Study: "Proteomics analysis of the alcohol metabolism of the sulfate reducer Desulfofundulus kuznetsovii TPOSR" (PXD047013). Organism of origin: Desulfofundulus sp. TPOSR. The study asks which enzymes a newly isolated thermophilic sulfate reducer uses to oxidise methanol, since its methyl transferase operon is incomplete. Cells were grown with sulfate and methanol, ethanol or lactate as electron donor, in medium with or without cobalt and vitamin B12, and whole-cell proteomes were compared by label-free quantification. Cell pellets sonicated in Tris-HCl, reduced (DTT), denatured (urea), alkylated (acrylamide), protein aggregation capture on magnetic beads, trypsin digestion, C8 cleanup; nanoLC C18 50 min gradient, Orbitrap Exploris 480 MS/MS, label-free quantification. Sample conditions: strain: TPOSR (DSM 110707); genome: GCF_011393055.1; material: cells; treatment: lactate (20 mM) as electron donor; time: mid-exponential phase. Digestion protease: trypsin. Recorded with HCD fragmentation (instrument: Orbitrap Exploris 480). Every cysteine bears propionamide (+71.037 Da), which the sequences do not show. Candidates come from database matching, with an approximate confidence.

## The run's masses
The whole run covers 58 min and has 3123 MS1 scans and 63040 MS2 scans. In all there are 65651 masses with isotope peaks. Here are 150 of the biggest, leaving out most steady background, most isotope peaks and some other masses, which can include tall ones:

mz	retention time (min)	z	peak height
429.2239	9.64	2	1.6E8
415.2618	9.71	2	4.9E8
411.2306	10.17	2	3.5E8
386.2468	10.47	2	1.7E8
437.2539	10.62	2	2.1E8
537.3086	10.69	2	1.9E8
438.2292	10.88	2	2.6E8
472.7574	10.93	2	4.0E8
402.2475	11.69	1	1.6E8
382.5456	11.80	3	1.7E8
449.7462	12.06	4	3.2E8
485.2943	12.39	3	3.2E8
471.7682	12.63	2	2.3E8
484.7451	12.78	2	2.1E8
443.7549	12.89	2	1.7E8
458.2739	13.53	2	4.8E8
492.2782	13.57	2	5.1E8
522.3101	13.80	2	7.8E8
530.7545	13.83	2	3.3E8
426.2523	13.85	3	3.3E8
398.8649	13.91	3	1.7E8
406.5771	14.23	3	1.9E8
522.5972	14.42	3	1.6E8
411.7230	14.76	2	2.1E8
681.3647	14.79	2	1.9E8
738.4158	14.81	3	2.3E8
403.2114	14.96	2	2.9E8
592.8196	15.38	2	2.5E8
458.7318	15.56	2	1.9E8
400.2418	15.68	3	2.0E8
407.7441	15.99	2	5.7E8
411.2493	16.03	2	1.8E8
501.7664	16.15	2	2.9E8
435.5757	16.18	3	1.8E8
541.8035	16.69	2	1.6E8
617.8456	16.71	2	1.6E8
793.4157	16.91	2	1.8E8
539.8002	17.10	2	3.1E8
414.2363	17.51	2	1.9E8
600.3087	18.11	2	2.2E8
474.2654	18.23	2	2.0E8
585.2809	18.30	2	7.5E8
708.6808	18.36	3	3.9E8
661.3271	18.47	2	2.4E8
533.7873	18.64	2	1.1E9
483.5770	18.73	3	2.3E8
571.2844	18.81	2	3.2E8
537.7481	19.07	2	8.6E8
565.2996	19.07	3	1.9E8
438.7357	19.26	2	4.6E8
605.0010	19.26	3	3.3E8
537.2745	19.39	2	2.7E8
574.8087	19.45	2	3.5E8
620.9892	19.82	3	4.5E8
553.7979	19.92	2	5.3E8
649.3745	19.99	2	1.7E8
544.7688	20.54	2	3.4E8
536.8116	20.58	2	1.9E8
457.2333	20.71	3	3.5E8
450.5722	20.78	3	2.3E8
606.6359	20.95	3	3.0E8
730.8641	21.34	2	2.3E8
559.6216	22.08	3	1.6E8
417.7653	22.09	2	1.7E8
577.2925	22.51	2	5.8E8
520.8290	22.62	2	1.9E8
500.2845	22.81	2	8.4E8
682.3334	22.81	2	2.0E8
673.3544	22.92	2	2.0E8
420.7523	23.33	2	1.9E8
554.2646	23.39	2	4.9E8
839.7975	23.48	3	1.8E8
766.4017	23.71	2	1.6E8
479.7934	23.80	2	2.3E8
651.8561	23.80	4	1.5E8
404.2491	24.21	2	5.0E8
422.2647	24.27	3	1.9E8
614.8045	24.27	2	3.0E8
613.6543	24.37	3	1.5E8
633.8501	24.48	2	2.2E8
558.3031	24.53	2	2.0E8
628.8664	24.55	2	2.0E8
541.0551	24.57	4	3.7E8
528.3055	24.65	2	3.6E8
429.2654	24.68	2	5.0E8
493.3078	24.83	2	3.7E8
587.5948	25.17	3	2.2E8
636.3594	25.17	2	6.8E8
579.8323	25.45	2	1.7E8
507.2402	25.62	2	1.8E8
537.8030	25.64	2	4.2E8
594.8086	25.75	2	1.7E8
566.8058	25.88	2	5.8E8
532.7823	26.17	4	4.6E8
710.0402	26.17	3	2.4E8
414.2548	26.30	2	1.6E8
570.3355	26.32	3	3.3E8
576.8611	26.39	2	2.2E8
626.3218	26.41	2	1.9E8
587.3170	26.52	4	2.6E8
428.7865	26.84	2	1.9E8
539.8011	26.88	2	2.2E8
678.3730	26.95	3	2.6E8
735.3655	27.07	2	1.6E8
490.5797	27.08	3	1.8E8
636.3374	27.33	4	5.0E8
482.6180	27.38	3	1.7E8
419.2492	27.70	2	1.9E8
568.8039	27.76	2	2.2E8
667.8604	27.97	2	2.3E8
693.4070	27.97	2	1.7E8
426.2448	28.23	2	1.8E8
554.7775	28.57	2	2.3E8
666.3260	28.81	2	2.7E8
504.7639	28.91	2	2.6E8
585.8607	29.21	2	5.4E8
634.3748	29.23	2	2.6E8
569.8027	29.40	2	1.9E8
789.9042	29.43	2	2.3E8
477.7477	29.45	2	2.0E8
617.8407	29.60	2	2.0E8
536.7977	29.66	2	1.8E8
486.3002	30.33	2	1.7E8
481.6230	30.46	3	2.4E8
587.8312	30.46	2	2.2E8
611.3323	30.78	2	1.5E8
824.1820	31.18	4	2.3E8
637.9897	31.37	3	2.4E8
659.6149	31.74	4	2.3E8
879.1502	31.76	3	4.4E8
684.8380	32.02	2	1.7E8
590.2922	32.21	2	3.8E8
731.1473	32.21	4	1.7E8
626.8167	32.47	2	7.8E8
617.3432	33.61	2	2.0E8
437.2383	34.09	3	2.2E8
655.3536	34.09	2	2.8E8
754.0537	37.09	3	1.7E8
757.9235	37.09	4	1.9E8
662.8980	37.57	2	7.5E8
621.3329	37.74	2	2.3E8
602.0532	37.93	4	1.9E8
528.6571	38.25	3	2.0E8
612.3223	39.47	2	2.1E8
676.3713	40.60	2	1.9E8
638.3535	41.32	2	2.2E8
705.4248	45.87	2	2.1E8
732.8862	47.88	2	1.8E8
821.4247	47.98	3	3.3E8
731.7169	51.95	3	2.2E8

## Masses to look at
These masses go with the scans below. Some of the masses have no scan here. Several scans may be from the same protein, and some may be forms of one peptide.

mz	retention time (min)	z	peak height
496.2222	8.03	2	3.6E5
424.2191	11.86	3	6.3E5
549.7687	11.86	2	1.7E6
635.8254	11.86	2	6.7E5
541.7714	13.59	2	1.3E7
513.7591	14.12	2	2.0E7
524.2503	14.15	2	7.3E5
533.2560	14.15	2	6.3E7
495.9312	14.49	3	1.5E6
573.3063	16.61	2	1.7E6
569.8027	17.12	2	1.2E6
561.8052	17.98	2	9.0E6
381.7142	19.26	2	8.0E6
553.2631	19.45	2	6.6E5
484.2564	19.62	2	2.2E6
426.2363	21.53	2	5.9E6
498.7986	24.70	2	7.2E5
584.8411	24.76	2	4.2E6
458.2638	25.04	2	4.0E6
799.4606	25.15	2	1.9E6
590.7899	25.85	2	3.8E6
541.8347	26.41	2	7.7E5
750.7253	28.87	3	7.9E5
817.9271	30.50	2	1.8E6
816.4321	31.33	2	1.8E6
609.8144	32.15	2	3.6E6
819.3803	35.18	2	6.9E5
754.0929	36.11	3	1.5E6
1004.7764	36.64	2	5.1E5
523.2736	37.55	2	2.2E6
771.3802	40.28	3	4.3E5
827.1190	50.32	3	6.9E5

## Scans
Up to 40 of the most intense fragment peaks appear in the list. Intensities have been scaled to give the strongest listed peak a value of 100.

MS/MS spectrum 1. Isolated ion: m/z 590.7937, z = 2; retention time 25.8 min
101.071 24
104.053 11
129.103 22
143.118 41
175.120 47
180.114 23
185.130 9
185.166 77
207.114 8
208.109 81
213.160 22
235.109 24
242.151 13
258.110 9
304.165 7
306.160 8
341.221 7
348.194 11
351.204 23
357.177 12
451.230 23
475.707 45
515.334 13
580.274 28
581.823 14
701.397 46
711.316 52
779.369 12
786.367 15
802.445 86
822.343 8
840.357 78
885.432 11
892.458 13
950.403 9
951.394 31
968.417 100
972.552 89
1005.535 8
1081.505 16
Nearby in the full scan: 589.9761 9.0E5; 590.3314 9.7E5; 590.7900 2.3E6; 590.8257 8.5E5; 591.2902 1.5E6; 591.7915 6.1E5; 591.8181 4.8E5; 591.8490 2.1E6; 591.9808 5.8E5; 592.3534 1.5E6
Fragment annotation:
101.071	imm(Q)
104.053	imm(M)
175.120	y1
185.166	a2
213.160	b2
242.151	int(LQ)
258.110	int(QE)
304.165	y2
341.221	b3
451.230	y3
475.707	y7-H2O++
580.274	y4
711.316	y5
822.343	y6-H2O
840.357	y6
950.403	y7-H2O
951.394	y7-NH3
968.417	y7
1081.505	y8
Peptide call: VLQEMEFER
Assignment confidence: fairly high, 90%
From: PAS domain S-box-containing protein (SAMN02745219_00425, A0A1M6BKA0, Desulfofundulus thermosubterraneus)

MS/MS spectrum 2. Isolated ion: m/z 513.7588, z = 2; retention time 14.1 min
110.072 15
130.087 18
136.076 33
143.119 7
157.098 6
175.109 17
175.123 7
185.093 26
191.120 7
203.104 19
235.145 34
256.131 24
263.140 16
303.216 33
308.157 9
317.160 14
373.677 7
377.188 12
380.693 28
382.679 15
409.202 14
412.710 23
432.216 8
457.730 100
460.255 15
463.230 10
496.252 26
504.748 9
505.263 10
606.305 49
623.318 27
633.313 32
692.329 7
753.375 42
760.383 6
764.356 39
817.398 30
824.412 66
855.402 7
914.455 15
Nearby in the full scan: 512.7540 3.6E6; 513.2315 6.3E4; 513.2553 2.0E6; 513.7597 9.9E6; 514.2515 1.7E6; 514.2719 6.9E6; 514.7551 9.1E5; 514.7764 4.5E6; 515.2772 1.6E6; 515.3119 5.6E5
Fragment annotation:
175.109	a2
185.093	b2-H2O
203.104	b2
256.131	b3-H2O
303.216	y2
377.188	y6++
412.710	y7++
463.230	y8++
504.748	precursor-H2O++
606.305	y5
753.375	y6
824.412	y7
Peptide call: TTAFGMDKR
Assignment confidence: high, 99%
From: Acetyl-CoA carboxylase, carboxyltransferase component (SAMN02745219_00002, A0A1M6A4P3, Desulfofundulus thermosubterraneus)
Looks chimeric with: LPGHYGVER/2 at m/z 514.27, with y4 460.255, y5 623.318, y7 817.398, y8 914.455

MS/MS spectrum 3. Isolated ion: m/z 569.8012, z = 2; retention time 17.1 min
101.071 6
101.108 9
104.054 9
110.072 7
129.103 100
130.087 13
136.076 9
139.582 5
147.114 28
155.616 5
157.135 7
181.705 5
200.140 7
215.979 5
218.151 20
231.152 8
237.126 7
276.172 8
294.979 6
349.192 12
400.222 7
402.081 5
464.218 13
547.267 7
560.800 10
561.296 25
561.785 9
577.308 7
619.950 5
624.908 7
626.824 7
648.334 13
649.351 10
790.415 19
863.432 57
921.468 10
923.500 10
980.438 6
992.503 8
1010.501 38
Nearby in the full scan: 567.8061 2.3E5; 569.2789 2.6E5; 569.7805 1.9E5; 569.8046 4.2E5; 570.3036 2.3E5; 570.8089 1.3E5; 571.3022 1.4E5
Fragment annotation:
101.071	imm(Q)
101.108	a1
104.054	imm(M)
129.103	y1-H2O
130.087	y1-NH3
147.114	y1
200.140	y2-H2O
218.151	y2
276.172	b2
560.800	precursor-H2O++
561.296	precursor-NH3++
863.432	y8
921.468	b8
992.503	b9
1010.501	y9
Peptide call: KFAQAIDM(+15.99)AK
Assignment confidence: fairly high, 90%
From: Acetyl-CoA carboxylase, carboxyltransferase component (SAMN02745219_00002, A0A1M6A4P3, Desulfofundulus thermosubterraneus)

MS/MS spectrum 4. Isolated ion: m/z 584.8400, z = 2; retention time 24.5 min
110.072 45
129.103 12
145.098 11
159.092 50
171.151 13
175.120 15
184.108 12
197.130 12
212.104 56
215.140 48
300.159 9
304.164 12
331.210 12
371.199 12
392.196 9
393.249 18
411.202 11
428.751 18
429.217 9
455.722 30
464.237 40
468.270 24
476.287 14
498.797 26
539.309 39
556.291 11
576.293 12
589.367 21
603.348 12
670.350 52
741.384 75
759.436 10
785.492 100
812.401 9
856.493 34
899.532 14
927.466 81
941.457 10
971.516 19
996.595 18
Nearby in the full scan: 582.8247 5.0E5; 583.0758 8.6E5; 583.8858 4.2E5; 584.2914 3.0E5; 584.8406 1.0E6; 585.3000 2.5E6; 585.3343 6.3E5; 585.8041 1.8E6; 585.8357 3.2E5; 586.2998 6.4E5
Fragment annotation:
145.098	a2
175.120	y1
393.249	y7++
476.287	y4
498.797	y9++
589.367	y5
785.492	y7
899.532	y8
996.595	y9
Peptide call: TAPNPVLSTIR
Assignment confidence: fairly high, 95%
From: NADH-quinone oxidoreductase subunit F (SAMN02745219_01617, A0A1M6G3T9, Desulfofundulus thermosubterraneus)
Looks chimeric with: EIWAMAHGVR/2 at m/z 585.30, with y3 331.210, b3 429.217, y4 468.270, y5 539.309, y6 670.350, y7 741.384, y8 927.466

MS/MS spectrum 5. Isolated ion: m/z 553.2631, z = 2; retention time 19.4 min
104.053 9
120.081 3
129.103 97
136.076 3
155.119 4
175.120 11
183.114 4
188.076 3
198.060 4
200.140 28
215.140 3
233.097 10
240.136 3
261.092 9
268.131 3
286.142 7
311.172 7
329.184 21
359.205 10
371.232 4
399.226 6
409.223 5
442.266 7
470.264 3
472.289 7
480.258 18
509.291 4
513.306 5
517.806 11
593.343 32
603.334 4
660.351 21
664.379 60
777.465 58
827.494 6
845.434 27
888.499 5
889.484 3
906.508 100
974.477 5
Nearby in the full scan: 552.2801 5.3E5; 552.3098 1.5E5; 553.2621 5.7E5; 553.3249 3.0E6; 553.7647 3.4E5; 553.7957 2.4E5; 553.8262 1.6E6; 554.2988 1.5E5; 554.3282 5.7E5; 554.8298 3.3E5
Fragment annotation:
104.053	imm(M)
175.120	y1
233.097	a2
261.092	b2
359.205	y3
472.289	y4
603.334	y5
660.351	y6
845.434	y8
974.477	y9
Peptide call: MEGQGMLPSR
Assignment confidence: high, 99%
From: ABC-2 type transport system permease protein (SAMN02745219_02156, A0A1M6HZP4, Desulfofundulus thermosubterraneus)

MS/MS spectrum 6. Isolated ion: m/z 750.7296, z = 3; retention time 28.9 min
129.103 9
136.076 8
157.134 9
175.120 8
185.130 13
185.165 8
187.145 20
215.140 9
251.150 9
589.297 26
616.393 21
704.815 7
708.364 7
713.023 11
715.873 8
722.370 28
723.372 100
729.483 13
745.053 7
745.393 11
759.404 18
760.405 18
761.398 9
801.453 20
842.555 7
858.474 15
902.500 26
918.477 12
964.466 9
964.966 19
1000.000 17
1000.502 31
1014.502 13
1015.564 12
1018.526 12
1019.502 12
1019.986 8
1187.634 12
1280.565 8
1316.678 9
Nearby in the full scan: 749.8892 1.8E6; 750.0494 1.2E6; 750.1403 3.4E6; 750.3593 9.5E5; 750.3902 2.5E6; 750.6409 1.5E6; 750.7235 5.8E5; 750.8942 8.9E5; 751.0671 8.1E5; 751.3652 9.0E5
Fragment annotation:
129.103	y1-H2O
136.076	imm(Y)
187.145	a2
215.140	b2
616.393	y5
704.815	b11++
729.483	y6
745.053	precursor-NH3+++
745.393	precursor-NH3+++ isotope
842.555	y7
1018.526	y16++
1280.565	b10
Peptide call: TLNDMRQEYEQLIAKNRK
Assignment confidence: fairly high, 90%
From: Keratin, type I cytoskeletal 9 (KRT9, P35527, Homo sapiens) (or a close relative), a common contaminant
Looks chimeric with: IAEGDLTGEELVVR/2 at m/z 750.90, with y1 175.120, b2 185.130, y7 801.453, y8 902.500, y11 1187.634, y12 1316.678

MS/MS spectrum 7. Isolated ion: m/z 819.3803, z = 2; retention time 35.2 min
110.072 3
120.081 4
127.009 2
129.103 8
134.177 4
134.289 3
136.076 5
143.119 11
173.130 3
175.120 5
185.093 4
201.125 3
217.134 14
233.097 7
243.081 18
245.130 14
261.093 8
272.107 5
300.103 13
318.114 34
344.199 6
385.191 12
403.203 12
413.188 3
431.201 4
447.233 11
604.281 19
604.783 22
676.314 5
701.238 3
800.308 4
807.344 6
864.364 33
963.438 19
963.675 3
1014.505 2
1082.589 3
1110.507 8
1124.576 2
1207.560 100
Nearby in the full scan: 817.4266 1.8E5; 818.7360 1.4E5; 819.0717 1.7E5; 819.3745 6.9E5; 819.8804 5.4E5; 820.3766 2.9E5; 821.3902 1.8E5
Fragment annotation:
120.081	imm(F)
175.120	y1
217.134	int(PF-CO)
233.097	a2
243.081	b2-H2O
245.130	int(PF)
261.093	b2
300.103	b3-H2O
318.114	b3
344.199	int(PFV)
403.203	a4
413.188	b4-H2O
431.201	b4
447.233	y5
604.281	y12++
604.783	y12++ isotope
676.314	y7
807.344	y8
864.364	y9
963.438	y10
1110.507	y11
1207.560	y12
Peptide call: EMGIPFVGMNDSGGAR
Assignment confidence: high, 99%
From: Acetyl-CoA carboxylase, carboxyltransferase component (SAMN02745219_00002, A0A1M6A4P3, Desulfofundulus thermosubterraneus)

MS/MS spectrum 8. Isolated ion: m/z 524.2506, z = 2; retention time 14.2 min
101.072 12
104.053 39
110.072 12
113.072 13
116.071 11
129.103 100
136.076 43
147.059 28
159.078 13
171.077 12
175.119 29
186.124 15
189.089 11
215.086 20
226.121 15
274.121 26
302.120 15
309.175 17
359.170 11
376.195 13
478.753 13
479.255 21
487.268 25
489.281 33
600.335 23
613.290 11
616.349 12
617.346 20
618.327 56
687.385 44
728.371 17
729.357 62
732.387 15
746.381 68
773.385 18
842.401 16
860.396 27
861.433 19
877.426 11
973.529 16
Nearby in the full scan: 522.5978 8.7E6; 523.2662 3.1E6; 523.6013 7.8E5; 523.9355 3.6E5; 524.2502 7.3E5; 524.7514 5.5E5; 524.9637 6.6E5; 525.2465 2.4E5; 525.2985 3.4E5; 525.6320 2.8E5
Fragment annotation:
101.072	imm(Q)
104.053	imm(M)
171.077	b2
175.119	y1
215.086	int(T(-18.01)M)
274.121	a3
302.120	b3
359.170	y3-NH3
376.195	y3
489.281	y4
618.327	y5
728.371	y6-H2O
729.357	y6-NH3
746.381	y6
860.396	y7-NH3
877.426	y7
Peptide call: ST(-18.01)MQELNSR
Assignment confidence: low, 55%
Lower-ranked matches: S(-18.01)TMQELNSR - very low, 35%
Positional isomers that this scan does not fully resolve.
From: Keratin, type I cytoskeletal 9 (KRT9, P35527, Homo sapiens) (or a close relative), a common contaminant

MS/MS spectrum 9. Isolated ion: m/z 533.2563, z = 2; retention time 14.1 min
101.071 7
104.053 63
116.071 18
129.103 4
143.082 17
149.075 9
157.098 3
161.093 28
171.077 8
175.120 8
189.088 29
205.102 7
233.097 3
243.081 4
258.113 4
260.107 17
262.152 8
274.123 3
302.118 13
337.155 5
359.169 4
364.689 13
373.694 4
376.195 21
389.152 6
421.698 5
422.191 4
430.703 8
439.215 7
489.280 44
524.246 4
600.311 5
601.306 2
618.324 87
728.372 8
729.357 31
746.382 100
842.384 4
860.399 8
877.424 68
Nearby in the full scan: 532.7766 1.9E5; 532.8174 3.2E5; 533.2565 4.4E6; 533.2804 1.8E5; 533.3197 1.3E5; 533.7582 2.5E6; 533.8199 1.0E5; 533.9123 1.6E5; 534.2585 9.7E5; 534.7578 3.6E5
Fragment annotation:
101.071	imm(Q)
104.053	imm(M)
161.093	a2
171.077	b2-H2O
175.120	y1
189.088	b2
205.102	int(TM-CO)
233.097	int(TM)
260.107	int(MQ)
262.152	y2
302.118	b3-H2O
359.169	y3-NH3
364.689	y6-H2O++
373.694	y6++
376.195	y3
389.152	int(MQE)
430.703	y7-NH3++
439.215	y7++
489.280	y4
524.246	precursor-H2O++
600.311	y5-H2O
618.324	y5
728.372	y6-H2O
729.357	y6-NH3
746.382	y6
860.399	y7-NH3
877.424	y7
Peptide call: STMQELNSR
Assignment confidence: high, 99%
From: Keratin, type I cytoskeletal 9 (KRT9, P35527, Homo sapiens) (or a close relative), a common contaminant

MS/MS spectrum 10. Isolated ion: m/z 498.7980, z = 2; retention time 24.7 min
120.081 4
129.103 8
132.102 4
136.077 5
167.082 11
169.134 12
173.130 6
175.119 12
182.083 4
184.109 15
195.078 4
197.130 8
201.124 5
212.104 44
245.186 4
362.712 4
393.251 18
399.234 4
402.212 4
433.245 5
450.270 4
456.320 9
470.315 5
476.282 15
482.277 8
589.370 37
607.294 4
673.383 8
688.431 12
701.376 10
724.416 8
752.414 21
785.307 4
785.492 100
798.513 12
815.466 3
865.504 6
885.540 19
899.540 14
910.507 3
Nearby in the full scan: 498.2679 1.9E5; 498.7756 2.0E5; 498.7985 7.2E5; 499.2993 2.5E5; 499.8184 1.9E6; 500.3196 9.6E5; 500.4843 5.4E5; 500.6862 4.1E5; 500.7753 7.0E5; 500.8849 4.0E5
Relative to scan 4, the neutral mass is about 172.08 Da lighter. The peaks in common include that scan's y1, y4, y5, y7, y7++ and y8.
Fragment annotation:
169.134	int(PV-CO)
173.130	int(LS-CO)
175.119	y1
184.109	a2
195.078	b2-NH3
197.130	int(PV)
201.124	int(LS)
212.104	b2
393.251	y7++
450.270	y8++
476.282	y4
589.370	y5
688.431	y6
785.492	y7
899.540	y8
Peptide call: PNPVLSTIR
Assignment confidence: fairly high, 90%
Lower-ranked matches: PNPVLSTLR - very low, 10%
The sequence fits with Ile and with Leu.
From: NADH-quinone oxidoreductase subunit F (SAMN02745219_01617, A0A1M6G3T9, Desulfofundulus thermosubterraneus)

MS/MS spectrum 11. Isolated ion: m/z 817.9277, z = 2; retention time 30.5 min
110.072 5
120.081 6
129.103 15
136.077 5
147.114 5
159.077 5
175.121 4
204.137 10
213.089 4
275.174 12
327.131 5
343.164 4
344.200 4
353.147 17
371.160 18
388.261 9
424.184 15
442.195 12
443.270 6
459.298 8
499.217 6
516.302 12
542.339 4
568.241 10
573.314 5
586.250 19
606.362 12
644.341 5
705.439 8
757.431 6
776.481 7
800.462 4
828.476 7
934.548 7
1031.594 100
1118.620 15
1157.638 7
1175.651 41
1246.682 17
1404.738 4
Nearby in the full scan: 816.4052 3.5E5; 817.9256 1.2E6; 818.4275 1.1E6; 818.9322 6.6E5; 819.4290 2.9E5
Fragment annotation:
120.081	imm(F)
129.103	y1-H2O
147.114	y1
159.077	int(TG)
204.137	y2
213.089	b2-H2O
275.174	y3
343.164	int(SPGT)
371.160	b4-H2O
388.261	y4
442.195	b5-H2O
459.298	y5
499.217	b6-H2O
516.302	y11++
586.250	b7-H2O
606.362	y6
705.439	y7
776.481	y8
934.548	y10
1031.594	y11
1118.620	y12
1157.638	y13-H2O
1175.651	y13
1246.682	y14
1404.738	y16
Peptide call: ETGTAGSPGTAVFALAGK
Assignment confidence: high, 99%
From: NADH-quinone oxidoreductase subunit F (SAMN02745219_01617, A0A1M6G3T9, Desulfofundulus thermosubterraneus)

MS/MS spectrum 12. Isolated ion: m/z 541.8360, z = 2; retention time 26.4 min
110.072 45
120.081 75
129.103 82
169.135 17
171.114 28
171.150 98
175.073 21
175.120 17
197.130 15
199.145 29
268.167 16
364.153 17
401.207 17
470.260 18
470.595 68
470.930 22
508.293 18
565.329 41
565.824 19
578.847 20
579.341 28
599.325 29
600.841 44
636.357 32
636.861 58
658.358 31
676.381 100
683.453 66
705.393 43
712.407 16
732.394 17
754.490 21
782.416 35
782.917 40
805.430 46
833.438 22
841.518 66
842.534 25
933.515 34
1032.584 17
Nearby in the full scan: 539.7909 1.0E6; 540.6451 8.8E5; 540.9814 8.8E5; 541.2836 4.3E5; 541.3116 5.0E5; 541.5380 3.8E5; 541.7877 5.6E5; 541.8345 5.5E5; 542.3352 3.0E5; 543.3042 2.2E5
Fragment annotation:
129.103	y1-H2O
683.453	y7
754.490	y8
841.518	y9
Peptide call: AGISAPAVVLGK
Assignment confidence: fairly high, 90%
From: ABC-2 type transport system permease protein (SAMN02745219_02156, A0A1M6HZP4, Desulfofundulus thermosubterraneus)

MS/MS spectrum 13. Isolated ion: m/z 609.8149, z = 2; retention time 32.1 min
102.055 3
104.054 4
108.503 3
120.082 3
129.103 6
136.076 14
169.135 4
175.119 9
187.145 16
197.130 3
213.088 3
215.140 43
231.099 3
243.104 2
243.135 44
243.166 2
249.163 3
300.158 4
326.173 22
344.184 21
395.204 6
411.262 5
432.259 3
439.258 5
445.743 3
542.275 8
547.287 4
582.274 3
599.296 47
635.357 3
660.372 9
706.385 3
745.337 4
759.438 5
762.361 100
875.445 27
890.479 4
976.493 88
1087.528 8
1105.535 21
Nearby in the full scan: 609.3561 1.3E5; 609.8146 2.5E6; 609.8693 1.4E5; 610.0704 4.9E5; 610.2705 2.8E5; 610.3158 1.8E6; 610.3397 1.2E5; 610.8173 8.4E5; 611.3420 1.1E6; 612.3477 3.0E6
Fragment annotation:
102.055	imm(E)
120.082	imm(F)
136.076	imm(Y)
175.119	y1
213.088	int(ET-H2O)
215.140	a2
231.099	int(ET)
243.135	b2
326.173	b3-H2O
344.184	b3
395.204	y3
439.258	b4-H2O
542.275	y4
582.274	y5-NH3
599.296	y5
745.337	y6-NH3
762.361	y6
875.445	y7
976.493	y8
1087.528	y9-H2O
1105.535	y9
Peptide call: IETIYGFGYR
Assignment confidence: high, 99%
From: Stage 0 sporulation protein A homolog (GFC01_10570, A0A6N7IRH8, Desulfofundulus thermobenzoicus)

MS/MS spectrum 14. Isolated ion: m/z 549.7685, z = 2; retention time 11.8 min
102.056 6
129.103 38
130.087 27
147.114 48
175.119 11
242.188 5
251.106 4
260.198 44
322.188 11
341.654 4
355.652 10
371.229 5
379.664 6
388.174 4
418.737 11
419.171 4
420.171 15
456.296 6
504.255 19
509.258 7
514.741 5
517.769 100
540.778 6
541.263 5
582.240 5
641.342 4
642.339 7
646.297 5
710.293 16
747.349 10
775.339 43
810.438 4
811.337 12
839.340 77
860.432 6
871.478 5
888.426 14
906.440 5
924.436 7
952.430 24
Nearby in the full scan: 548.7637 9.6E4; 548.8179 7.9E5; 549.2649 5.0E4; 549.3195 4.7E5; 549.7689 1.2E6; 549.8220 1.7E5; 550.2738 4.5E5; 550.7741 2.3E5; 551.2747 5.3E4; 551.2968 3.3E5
Fragment annotation:
102.056	imm(E)
129.103	y1-H2O
130.087	y1-NH3
147.114	y1
242.188	y2-H2O
260.198	y2
355.652	b5++
371.229	y3-H2O
418.737	y6++
419.171	b3
420.171	b6++
517.769	precursor-CH4SO++
541.263	precursor-NH3++
582.240	b4
646.297	b5-CH4SO
710.293	b5
775.339	b6-CH4SO
839.340	b6
888.426	b7-CH4SO
952.430	b7
Peptide call: M(+15.99)DRYQELK
Assignment confidence: high, 99%
From: Acetyl-CoA carboxylase, carboxyltransferase component (SAMN02745219_00002, A0A1M6A4P3, Desulfofundulus thermosubterraneus)

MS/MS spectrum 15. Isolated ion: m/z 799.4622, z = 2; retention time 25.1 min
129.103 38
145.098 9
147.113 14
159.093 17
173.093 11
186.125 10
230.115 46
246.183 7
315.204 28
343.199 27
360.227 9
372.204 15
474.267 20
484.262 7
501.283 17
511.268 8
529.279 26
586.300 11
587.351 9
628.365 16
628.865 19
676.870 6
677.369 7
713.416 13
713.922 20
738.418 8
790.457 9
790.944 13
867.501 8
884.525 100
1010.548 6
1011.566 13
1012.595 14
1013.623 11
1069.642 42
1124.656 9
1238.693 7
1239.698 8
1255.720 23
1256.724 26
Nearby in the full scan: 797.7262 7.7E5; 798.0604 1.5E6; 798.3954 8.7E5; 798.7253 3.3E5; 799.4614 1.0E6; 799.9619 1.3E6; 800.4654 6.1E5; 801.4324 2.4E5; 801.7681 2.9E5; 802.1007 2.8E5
Fragment annotation:
129.103	y1-H2O
145.098	a2
147.113	y1
159.093	imm(W)
173.093	b2
186.125	int(GK)
230.115	b3
246.183	y2
315.204	a4
343.199	b4
360.227	y3
372.204	int(WGK)
474.267	y4
501.283	a5
511.268	b5-H2O
529.279	b5
586.300	b6
587.351	y5
628.365	y11++
628.865	y11++ isotope
676.870	b13++
677.369	b13++ isotope
713.416	y13++
713.922	y13++ isotope
790.457	precursor-H2O++
790.944	precursor-NH3++
867.501	y8-NH3
884.525	y8
1011.566	b10
1069.642	y10
1124.656	b11
1238.693	b12
1239.698	b12 isotope
1255.720	y11
1256.724	y11 isotope
Peptide call: TAGLWGKPTVINNVK
Assignment confidence: high, 99%
From: NADH-quinone oxidoreductase subunit F (SAMN02745219_01617, A0A1M6G3T9, Desulfofundulus thermosubterraneus)

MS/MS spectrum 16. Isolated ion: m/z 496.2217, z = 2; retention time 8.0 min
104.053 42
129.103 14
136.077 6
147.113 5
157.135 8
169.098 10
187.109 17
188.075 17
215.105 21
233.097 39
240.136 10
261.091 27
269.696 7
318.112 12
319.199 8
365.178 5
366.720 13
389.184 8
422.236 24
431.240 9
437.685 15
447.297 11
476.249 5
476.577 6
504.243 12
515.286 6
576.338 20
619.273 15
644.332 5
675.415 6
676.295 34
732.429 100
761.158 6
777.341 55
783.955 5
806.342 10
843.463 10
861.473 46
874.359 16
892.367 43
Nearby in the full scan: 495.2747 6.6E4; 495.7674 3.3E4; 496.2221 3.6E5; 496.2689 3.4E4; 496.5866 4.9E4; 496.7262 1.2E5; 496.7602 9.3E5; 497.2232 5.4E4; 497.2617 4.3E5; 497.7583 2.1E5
Fragment annotation:
187.109	a2
215.105	b2
437.685	y8-H2O++
504.243	y4
619.273	y5
676.295	y6
777.341	y7
874.359	y8-H2O
892.367	y8
Peptide call: VDTGDEAER
Assignment confidence: high, 99%
From: Acetyl-CoA carboxylase, carboxyltransferase component (SAMN02745219_00002, A0A1M6A4P3, Desulfofundulus thermosubterraneus)

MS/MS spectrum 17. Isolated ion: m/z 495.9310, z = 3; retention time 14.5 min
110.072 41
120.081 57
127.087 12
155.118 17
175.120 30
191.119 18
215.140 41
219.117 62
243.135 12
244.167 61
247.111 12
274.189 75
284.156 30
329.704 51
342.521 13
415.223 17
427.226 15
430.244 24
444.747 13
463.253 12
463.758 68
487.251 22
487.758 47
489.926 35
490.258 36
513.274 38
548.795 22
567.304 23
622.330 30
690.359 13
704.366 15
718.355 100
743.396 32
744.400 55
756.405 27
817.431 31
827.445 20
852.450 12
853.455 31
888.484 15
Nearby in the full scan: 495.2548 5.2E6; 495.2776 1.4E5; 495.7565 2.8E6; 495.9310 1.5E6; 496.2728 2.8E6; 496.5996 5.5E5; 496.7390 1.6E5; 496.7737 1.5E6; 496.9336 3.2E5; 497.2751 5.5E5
Fragment annotation:
110.072	imm(H)
120.081	imm(F)
175.120	y1
215.140	a2
243.135	b2
284.156	y5++
415.223	y11+++
430.244	y4
444.747	y8++
489.926	precursor-H2O+++
490.258	precursor-NH3+++
513.274	y9++
548.795	y10++
567.304	y5
622.330	y11++
704.366	y6
743.396	precursor++
888.484	y8
Peptide call: ELFAHAIHHASPR
Assignment confidence: high, 99%
From: PAS domain S-box-containing protein (SAMN02745219_00425, A0A1M6BKA0, Desulfofundulus thermosubterraneus)

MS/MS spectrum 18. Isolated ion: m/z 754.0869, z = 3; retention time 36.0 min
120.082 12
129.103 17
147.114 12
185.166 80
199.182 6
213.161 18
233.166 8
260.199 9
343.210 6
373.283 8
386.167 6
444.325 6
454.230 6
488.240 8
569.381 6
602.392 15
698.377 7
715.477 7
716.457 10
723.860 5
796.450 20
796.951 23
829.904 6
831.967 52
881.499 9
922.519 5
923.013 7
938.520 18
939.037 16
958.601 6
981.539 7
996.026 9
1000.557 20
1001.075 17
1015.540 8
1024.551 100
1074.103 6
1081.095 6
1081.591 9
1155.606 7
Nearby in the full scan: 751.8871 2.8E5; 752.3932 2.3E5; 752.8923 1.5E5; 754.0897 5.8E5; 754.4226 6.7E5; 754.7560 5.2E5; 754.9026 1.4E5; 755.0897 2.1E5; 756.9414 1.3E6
Fragment annotation: no ion series assigned
Peptide call: unidentified

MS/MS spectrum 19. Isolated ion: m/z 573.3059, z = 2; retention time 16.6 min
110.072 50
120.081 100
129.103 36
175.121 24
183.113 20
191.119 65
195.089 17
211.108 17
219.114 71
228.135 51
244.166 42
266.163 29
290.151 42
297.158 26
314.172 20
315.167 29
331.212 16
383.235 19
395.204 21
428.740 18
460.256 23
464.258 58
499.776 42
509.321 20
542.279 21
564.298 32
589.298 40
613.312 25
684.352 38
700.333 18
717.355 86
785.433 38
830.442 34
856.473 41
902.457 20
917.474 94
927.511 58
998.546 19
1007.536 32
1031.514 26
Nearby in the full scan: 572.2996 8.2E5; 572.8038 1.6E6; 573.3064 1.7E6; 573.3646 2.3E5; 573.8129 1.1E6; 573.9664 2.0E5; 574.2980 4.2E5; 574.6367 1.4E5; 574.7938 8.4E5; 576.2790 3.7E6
Fragment annotation:
175.121	y1
211.108	b2-NH3
228.135	b2
297.158	b3-H2O
315.167	b3
331.212	y3
460.256	y4
564.298	precursor-NH3++
589.298	y5
700.333	y6-NH3
717.355	y6
830.442	y7
917.474	y8
1031.514	y9
Peptide call: LNSLQEEGVR selected as M+1
Assignment confidence: high, 99%
From: MFS transporter, FSR family, fosmidomycin resistance protein (SAMN02745219_02380, A0A1M6INL4, Desulfofundulus thermosubterraneus)

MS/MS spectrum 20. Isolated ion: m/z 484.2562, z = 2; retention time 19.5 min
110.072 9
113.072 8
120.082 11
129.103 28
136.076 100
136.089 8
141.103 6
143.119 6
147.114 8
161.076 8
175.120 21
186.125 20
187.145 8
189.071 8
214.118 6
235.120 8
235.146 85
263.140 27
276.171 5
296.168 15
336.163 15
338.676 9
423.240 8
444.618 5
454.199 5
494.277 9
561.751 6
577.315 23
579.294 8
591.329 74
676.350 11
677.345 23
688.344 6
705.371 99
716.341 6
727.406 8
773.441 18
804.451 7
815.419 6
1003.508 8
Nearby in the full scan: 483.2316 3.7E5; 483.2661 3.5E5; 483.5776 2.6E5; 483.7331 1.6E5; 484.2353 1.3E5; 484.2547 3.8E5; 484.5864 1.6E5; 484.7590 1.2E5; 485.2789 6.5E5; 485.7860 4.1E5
Fragment annotation:
120.082	imm(F)
136.076	imm(Y)
175.120	y1
235.146	a2
263.140	b2
276.171	y2
296.168	y5++
423.240	y3
494.277	y4
591.329	y5
688.344	y6-NH3
705.371	y6
804.451	y7
Peptide call: YVNPAFTR
Assignment confidence: high, 99%
From: PAS domain S-box-containing protein (SAMN02745219_00425, A0A1M6BKA0, Desulfofundulus thermosubterraneus)

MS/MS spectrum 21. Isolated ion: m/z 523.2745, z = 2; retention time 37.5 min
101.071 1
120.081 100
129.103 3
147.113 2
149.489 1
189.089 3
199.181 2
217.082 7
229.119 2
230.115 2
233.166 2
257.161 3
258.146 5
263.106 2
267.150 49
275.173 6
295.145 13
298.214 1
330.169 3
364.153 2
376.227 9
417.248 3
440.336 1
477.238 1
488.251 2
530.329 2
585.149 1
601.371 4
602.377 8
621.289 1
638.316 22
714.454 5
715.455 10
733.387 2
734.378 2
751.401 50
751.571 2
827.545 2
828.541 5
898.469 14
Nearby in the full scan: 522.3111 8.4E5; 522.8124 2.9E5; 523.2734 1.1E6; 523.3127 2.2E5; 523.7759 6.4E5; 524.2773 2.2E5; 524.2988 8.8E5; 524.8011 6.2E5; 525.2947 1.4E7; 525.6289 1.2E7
Fragment annotation:
101.071	imm(Q)
120.081	imm(F)
129.103	y1-H2O
147.113	y1
229.119	int(LD)
230.115	int(TQ)
257.161	y2-H2O
258.146	y2-NH3
263.106	int(DF)
267.150	a2
275.173	y2
295.145	b2
364.153	int(DFT)
477.238	int(LDFT)
621.289	y5-NH3
638.316	y5
733.387	y6-H2O
734.378	y6-NH3
751.401	y6
898.469	y7
Peptide call: FFLDFTQK
Assignment confidence: high, 99%
From: NADH-quinone oxidoreductase subunit F (SAMN02745219_01617, A0A1M6G3T9, Desulfofundulus thermosubterraneus)

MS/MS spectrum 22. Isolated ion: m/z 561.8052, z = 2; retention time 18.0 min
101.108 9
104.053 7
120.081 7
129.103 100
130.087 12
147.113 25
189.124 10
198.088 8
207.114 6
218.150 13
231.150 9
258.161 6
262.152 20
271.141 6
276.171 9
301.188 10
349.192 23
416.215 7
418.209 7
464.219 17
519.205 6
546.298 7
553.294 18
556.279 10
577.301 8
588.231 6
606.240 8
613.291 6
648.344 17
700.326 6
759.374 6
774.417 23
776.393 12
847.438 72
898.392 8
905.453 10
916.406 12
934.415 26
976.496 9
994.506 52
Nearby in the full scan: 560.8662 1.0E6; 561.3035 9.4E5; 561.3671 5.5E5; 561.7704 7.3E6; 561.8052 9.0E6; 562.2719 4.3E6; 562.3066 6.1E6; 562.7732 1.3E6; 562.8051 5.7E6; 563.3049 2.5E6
Relative to scan 3, the neutral mass is about 15.99 Da lighter. Shared peaks include that scan's b2, y1 and y2. Moved by the same mass: that scan's b9 to 976.496, y8 to 847.438, y9 to 994.506.
Fragment annotation:
101.108	a1
104.053	imm(M)
120.081	imm(F)
129.103	y1-H2O
130.087	y1-NH3
147.113	y1
218.150	y2
258.161	b2-H2O
271.141	int(AQA)
276.171	b2
349.192	y3
418.209	int(FAQA)
464.219	y4
546.298	b5
553.294	precursor-NH3++
577.301	y5
648.344	y6
759.374	y7-NH3
774.417	b7
776.393	y7
847.438	y8
905.453	b8
976.496	b9
994.506	y9
Peptide call: KFAQAIDMAK
Assignment confidence: high, 99%
From: Acetyl-CoA carboxylase, carboxyltransferase component (SAMN02745219_00002, A0A1M6A4P3, Desulfofundulus thermosubterraneus)

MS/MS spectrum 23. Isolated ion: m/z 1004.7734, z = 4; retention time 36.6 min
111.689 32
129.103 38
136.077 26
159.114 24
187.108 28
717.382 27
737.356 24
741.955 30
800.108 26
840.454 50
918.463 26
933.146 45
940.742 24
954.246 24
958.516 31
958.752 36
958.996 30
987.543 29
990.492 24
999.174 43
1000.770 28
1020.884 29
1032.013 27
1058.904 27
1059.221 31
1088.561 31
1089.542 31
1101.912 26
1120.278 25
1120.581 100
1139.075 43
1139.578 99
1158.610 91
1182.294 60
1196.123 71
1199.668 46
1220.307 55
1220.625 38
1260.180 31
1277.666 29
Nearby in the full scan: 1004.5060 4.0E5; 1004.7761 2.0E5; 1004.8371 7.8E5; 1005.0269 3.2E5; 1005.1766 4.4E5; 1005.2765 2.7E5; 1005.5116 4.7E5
Fragment annotation: no ion series assigned
Peptide call: no peptide assigned

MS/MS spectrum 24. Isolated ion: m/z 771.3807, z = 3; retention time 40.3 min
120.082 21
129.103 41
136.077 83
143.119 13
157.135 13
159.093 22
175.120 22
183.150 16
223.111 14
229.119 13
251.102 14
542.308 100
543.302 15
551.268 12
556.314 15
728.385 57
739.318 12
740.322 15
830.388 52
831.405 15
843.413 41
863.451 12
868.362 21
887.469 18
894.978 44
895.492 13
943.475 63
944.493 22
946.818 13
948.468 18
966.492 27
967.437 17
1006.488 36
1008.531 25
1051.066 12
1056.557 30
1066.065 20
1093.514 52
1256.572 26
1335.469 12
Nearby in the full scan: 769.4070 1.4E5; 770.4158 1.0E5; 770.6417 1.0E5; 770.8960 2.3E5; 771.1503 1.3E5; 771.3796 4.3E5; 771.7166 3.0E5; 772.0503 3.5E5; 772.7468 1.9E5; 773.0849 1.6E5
Fragment annotation:
136.077	imm(Y)
143.119	a2
159.093	imm(W)
175.120	y1
223.111	int(YS-CO)
251.102	int(YS)
542.308	y5
728.385	y6
830.388	b8
843.413	y7
943.475	b9
1006.488	y8
1056.557	b10
1093.514	y9
1256.572	y10
Peptide call: GLSKDAEEILYSYDWPGNVR
Assignment confidence: fairly high, 90%
From: PAS domain S-box-containing protein (SAMN02745219_00425, A0A1M6BKA0, Desulfofundulus thermosubterraneus)

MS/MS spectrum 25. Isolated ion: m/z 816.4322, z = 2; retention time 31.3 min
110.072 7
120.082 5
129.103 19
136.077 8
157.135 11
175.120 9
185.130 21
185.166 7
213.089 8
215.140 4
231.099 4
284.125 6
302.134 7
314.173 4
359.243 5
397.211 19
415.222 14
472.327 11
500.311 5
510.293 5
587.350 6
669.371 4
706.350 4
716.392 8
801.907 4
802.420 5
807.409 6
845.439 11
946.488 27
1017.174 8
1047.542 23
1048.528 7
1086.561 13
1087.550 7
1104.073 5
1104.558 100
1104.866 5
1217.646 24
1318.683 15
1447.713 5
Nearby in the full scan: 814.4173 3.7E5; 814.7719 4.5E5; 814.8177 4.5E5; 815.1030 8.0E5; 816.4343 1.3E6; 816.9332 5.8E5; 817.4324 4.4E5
Fragment annotation:
157.135	a2
175.120	y1
185.130	b2
213.089	int(ET-H2O)
215.140	int(TL)
231.099	int(ET)
284.125	int(AET-H2O)
302.134	int(AET)
314.173	b3
359.243	y3
397.211	b4-H2O
415.222	b4
472.327	y4
510.293	b5-H2O
587.350	y5
716.392	y6
845.439	y7
946.488	y8
1047.542	y9
1086.561	y10-H2O
1104.558	y10
1217.646	y11
1318.683	y12
Peptide call: LAETLGTTEEDILAR
Assignment confidence: high, 99%
From: siroheme decarboxylase (SAMN02745219_03072, A0A1M6L7D8, Desulfofundulus thermosubterraneus)

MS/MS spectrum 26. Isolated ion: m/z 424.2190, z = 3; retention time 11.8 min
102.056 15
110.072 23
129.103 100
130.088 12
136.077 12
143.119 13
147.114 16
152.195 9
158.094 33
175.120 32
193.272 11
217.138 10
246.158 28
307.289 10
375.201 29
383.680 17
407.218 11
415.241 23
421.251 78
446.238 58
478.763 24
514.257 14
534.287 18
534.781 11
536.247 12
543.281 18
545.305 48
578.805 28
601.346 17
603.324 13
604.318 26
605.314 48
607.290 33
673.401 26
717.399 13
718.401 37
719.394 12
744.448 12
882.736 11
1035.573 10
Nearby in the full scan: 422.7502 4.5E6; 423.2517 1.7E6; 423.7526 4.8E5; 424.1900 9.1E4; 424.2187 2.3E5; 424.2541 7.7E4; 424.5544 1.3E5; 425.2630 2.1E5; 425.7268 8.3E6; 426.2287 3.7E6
Fragment annotation:
102.056	imm(E)
158.094	a2
175.120	y1
375.201	y3
421.251	y8++
446.238	y4
478.763	y9++
534.287	y10-H2O++
543.281	y10++
545.305	y5
578.805	y11++
673.401	y6
744.448	y7
Peptide call: NAEDPAKVAAER
Assignment confidence: high, 99%
From: Acetyl-CoA carboxylase, carboxyltransferase component (SAMN02745219_00002, A0A1M6A4P3, Desulfofundulus thermosubterraneus)

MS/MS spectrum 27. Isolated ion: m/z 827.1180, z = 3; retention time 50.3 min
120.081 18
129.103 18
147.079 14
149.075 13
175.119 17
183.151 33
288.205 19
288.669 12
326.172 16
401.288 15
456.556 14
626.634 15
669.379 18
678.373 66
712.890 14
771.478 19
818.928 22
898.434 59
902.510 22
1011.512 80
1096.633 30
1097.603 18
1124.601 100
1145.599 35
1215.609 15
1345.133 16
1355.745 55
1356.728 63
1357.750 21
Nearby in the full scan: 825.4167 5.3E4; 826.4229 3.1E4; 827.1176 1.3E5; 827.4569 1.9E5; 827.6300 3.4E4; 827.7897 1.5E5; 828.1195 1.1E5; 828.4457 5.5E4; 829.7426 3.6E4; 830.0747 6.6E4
Fragment annotation:
175.119	y1
288.205	y2
326.172	int(PID)
401.288	y3
669.379	y11-H2O++
678.373	y11++
771.478	y6
898.434	b8
902.510	y7
1011.512	b9
1124.601	b10
1145.599	y9
1355.745	y11
Peptide call: ASPERDIELIPIDQMEQLLIR
Assignment confidence: fairly high, 90%
From: PAS domain S-box-containing protein (SAMN02745219_00425, A0A1M6BKA0, Desulfofundulus thermosubterraneus)

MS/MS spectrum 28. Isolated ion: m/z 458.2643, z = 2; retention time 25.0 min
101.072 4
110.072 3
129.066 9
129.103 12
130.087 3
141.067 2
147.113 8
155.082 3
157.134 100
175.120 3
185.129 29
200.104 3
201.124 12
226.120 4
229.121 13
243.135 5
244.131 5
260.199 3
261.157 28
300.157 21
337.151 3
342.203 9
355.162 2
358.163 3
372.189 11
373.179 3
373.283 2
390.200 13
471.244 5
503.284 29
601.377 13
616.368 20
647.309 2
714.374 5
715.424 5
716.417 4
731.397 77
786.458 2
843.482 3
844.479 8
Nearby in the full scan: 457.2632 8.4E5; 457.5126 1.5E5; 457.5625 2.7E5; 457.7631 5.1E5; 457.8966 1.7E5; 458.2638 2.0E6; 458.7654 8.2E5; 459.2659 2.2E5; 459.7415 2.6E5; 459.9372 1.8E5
Fragment annotation:
129.103	y1-H2O
130.087	y1-NH3
147.113	y1
157.134	a2
185.129	b2
201.124	int(LD-CO)
229.121	int(LD)
243.135	int(LE)
244.131	y2-NH3
261.157	y2
300.157	b3
342.203	int(LDI)
372.189	y3-H2O
390.200	y3
471.244	int(DILE)
503.284	y4
616.368	y5
714.374	y6-NH3
731.397	y6
844.479	y7
Peptide call: ALDILENK
Assignment confidence: high, 99%
From: Acetyl-CoA carboxylase, carboxyltransferase component (SAMN02745219_00002, A0A1M6A4P3, Desulfofundulus thermosubterraneus)

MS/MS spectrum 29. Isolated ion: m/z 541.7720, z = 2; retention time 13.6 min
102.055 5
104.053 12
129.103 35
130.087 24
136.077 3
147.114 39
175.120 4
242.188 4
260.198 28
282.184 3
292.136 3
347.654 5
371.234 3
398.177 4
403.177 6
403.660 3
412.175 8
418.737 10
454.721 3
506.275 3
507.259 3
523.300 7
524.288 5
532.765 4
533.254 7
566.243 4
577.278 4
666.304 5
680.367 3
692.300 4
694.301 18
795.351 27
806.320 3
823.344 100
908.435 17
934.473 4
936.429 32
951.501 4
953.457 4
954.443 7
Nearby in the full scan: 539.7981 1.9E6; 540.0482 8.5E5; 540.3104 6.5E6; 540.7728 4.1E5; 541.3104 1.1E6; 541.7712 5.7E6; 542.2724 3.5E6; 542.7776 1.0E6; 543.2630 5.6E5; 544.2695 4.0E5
Against scan 14, the neutral mass is about 15.99 Da lighter. Shared peaks include scan 14's y1, y2 and y6++. Shifted by that mass, divided by the ion's charge: scan 14's b3 to 403.177, b4 to 566.243, b5 to 694.301, b5++ to 347.654, b6 to 823.344.
Fragment annotation:
102.055	imm(E)
104.053	imm(M)
129.103	y1-H2O
130.087	y1-NH3
136.077	imm(Y)
147.114	y1
242.188	y2-H2O
260.198	y2
347.654	b5++
371.234	y3-H2O
403.177	b3
403.660	b6-NH3++
412.175	b6++
418.737	y6++
532.765	precursor-H2O++
533.254	precursor-NH3++
566.243	b4
577.278	int(RYQE)
666.304	a5
680.367	y5
694.301	b5
795.351	a6
806.320	b6-NH3
823.344	b6
908.435	a7
934.473	y7-NH3
936.429	b7
951.501	y7
Peptide call: MDRYQELK
Assignment confidence: high, 99%
From: Acetyl-CoA carboxylase, carboxyltransferase component (SAMN02745219_00002, A0A1M6A4P3, Desulfofundulus thermosubterraneus)

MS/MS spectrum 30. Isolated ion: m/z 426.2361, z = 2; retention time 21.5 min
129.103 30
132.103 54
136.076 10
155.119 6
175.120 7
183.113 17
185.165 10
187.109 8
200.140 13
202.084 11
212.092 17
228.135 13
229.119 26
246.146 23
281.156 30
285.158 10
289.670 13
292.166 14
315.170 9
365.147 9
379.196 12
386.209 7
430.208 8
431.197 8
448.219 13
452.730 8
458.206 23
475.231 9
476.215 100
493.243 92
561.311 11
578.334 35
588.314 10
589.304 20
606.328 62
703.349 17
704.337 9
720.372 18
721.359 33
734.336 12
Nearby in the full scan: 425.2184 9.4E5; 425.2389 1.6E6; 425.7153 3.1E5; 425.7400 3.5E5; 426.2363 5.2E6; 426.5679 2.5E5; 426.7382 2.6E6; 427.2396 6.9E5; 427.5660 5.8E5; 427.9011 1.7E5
Fragment annotation:
132.103	y1
136.076	imm(Y)
202.084	int(SN)
228.135	y2-H2O
229.119	y2-NH3
246.146	y2
292.166	b2
315.170	int(SNI)
365.147	int(YSN)
379.196	b3
475.231	b4-H2O
476.215	b4-NH3
493.243	b4
578.334	a5
588.314	b5-H2O
589.304	b5-NH3
606.328	b5
703.349	b6-NH3
720.372	b6
Peptide call: KYSNINL
Assignment confidence: high, 99%
From: Acetyl-CoA carboxylase, carboxyltransferase component (SAMN02745219_00002, A0A1M6A4P3, Desulfofundulus thermosubterraneus)

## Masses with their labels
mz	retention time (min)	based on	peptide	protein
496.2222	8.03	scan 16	VDTGDEAER	Acetyl-CoA carboxylase, carboxyltransferase component (A0A1M6A4P3)
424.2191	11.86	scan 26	NAEDPAKVAAER	Acetyl-CoA carboxylase, carboxyltransferase component (A0A1M6A4P3)
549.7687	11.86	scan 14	M(+15.99)DRYQELK	Acetyl-CoA carboxylase, carboxyltransferase component (A0A1M6A4P3)
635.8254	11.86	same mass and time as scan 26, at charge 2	NAEDPAKVAAER	Acetyl-CoA carboxylase, carboxyltransferase component (A0A1M6A4P3)
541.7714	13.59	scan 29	MDRYQELK	Acetyl-CoA carboxylase, carboxyltransferase component (A0A1M6A4P3)
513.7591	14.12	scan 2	TTAFGMDKR	Acetyl-CoA carboxylase, carboxyltransferase component (A0A1M6A4P3)
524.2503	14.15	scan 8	ST(-18.01)MQELNSR (site uncertain)	KRT9 of Homo sapiens (or a close relative), a contaminant
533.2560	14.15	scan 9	STMQELNSR	KRT9 of Homo sapiens (or a close relative), a contaminant
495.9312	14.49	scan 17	ELFAHAIHHASPR	PAS domain S-box-containing protein (A0A1M6BKA0)
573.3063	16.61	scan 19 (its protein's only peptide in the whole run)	LNSLQEEGVR selected as M+1	MFS transporter, FSR family, fosmidomycin resistance protein (A0A1M6INL4) (rests on one peptide)
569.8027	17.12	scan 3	KFAQAIDM(+15.99)AK	Acetyl-CoA carboxylase, carboxyltransferase component (A0A1M6A4P3)
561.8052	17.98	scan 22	KFAQAIDMAK	Acetyl-CoA carboxylase, carboxyltransferase component (A0A1M6A4P3)
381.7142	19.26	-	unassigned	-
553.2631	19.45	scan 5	MEGQGMLPSR	ABC-2 type transport system permease protein (A0A1M6HZP4)
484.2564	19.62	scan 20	YVNPAFTR	PAS domain S-box-containing protein (A0A1M6BKA0)
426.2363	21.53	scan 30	KYSNINL	Acetyl-CoA carboxylase, carboxyltransferase component (A0A1M6A4P3)
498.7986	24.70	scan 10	PNPVLSTIR	NADH-quinone oxidoreductase subunit F (A0A1M6G3T9)
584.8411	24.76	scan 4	TAPNPVLSTIR	NADH-quinone oxidoreductase subunit F (A0A1M6G3T9)
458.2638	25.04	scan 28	ALDILENK	Acetyl-CoA carboxylase, carboxyltransferase component (A0A1M6A4P3)
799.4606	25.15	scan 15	TAGLWGKPTVINNVK	NADH-quinone oxidoreductase subunit F (A0A1M6G3T9)
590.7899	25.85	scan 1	VLQEMEFER	PAS domain S-box-containing protein (A0A1M6BKA0)
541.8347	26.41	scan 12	AGISAPAVVLGK	ABC-2 type transport system permease protein (A0A1M6HZP4)
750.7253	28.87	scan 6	TLNDMRQEYEQLIAKNRK	KRT9 of Homo sapiens (or a close relative), a contaminant
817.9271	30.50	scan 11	ETGTAGSPGTAVFALAGK	NADH-quinone oxidoreductase subunit F (A0A1M6G3T9)
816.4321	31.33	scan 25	LAETLGTTEEDILAR	siroheme decarboxylase (A0A1M6L7D8)
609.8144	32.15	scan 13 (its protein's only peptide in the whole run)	IETIYGFGYR	Stage 0 sporulation protein A homolog (A0A6N7IRH8) (rests on one peptide)
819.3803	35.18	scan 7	EMGIPFVGMNDSGGAR	Acetyl-CoA carboxylase, carboxyltransferase component (A0A1M6A4P3)
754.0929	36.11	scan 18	unassigned	-
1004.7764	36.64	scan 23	unassigned	-
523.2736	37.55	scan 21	FFLDFTQK	NADH-quinone oxidoreductase subunit F (A0A1M6G3T9)
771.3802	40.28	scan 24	GLSKDAEEILYSYDWPGNVR	PAS domain S-box-containing protein (A0A1M6BKA0)
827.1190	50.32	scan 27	ASPERDIELIPIDQMEQLLIR	PAS domain S-box-containing protein (A0A1M6BKA0)

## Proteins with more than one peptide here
- Scans 1, 17, 20, 24 and 27: 5 peptides of PAS domain S-box-containing protein (SAMN02745219_00425, A0A1M6BKA0, Desulfofundulus thermosubterraneus). These scans cover residues 143-150, 292-304, 372-380, 456-475 and 507-527 of its 568 residues.
- Scans 2, 3, 7, 14, 16, 22, 26, 28, 29 and 30: 8 peptides of Acetyl-CoA carboxylase, carboxyltransferase component (SAMN02745219_00002, A0A1M6A4P3, Desulfofundulus thermosubterraneus). These scans cover residues 1-8, 58-66, 106-131, 255-263, 445-456, 492-499 and 507-513 of its 513 residues.
- Scans 4, 10, 11, 15 and 21: 5 peptides of NADH-quinone oxidoreductase subunit F (SAMN02745219_01617, A0A1M6G3T9, Desulfofundulus thermosubterraneus). These scans cover residues 333-347, 365-382, 468-475 and 529-539 of its 634 residues.
- Scans 5 and 12: 2 peptides of ABC-2 type transport system permease protein (SAMN02745219_02156, A0A1M6HZP4, Desulfofundulus thermosubterraneus). These scans cover residues 157-166 and 228-239 of its 395 residues.
- Scans 6, 8 and 9: 2 peptides of Keratin, type I cytoskeletal 9 (KRT9, P35527, Homo sapiens), a common contaminant. These scans cover residues 155-163 and 322-339 of its 623 residues.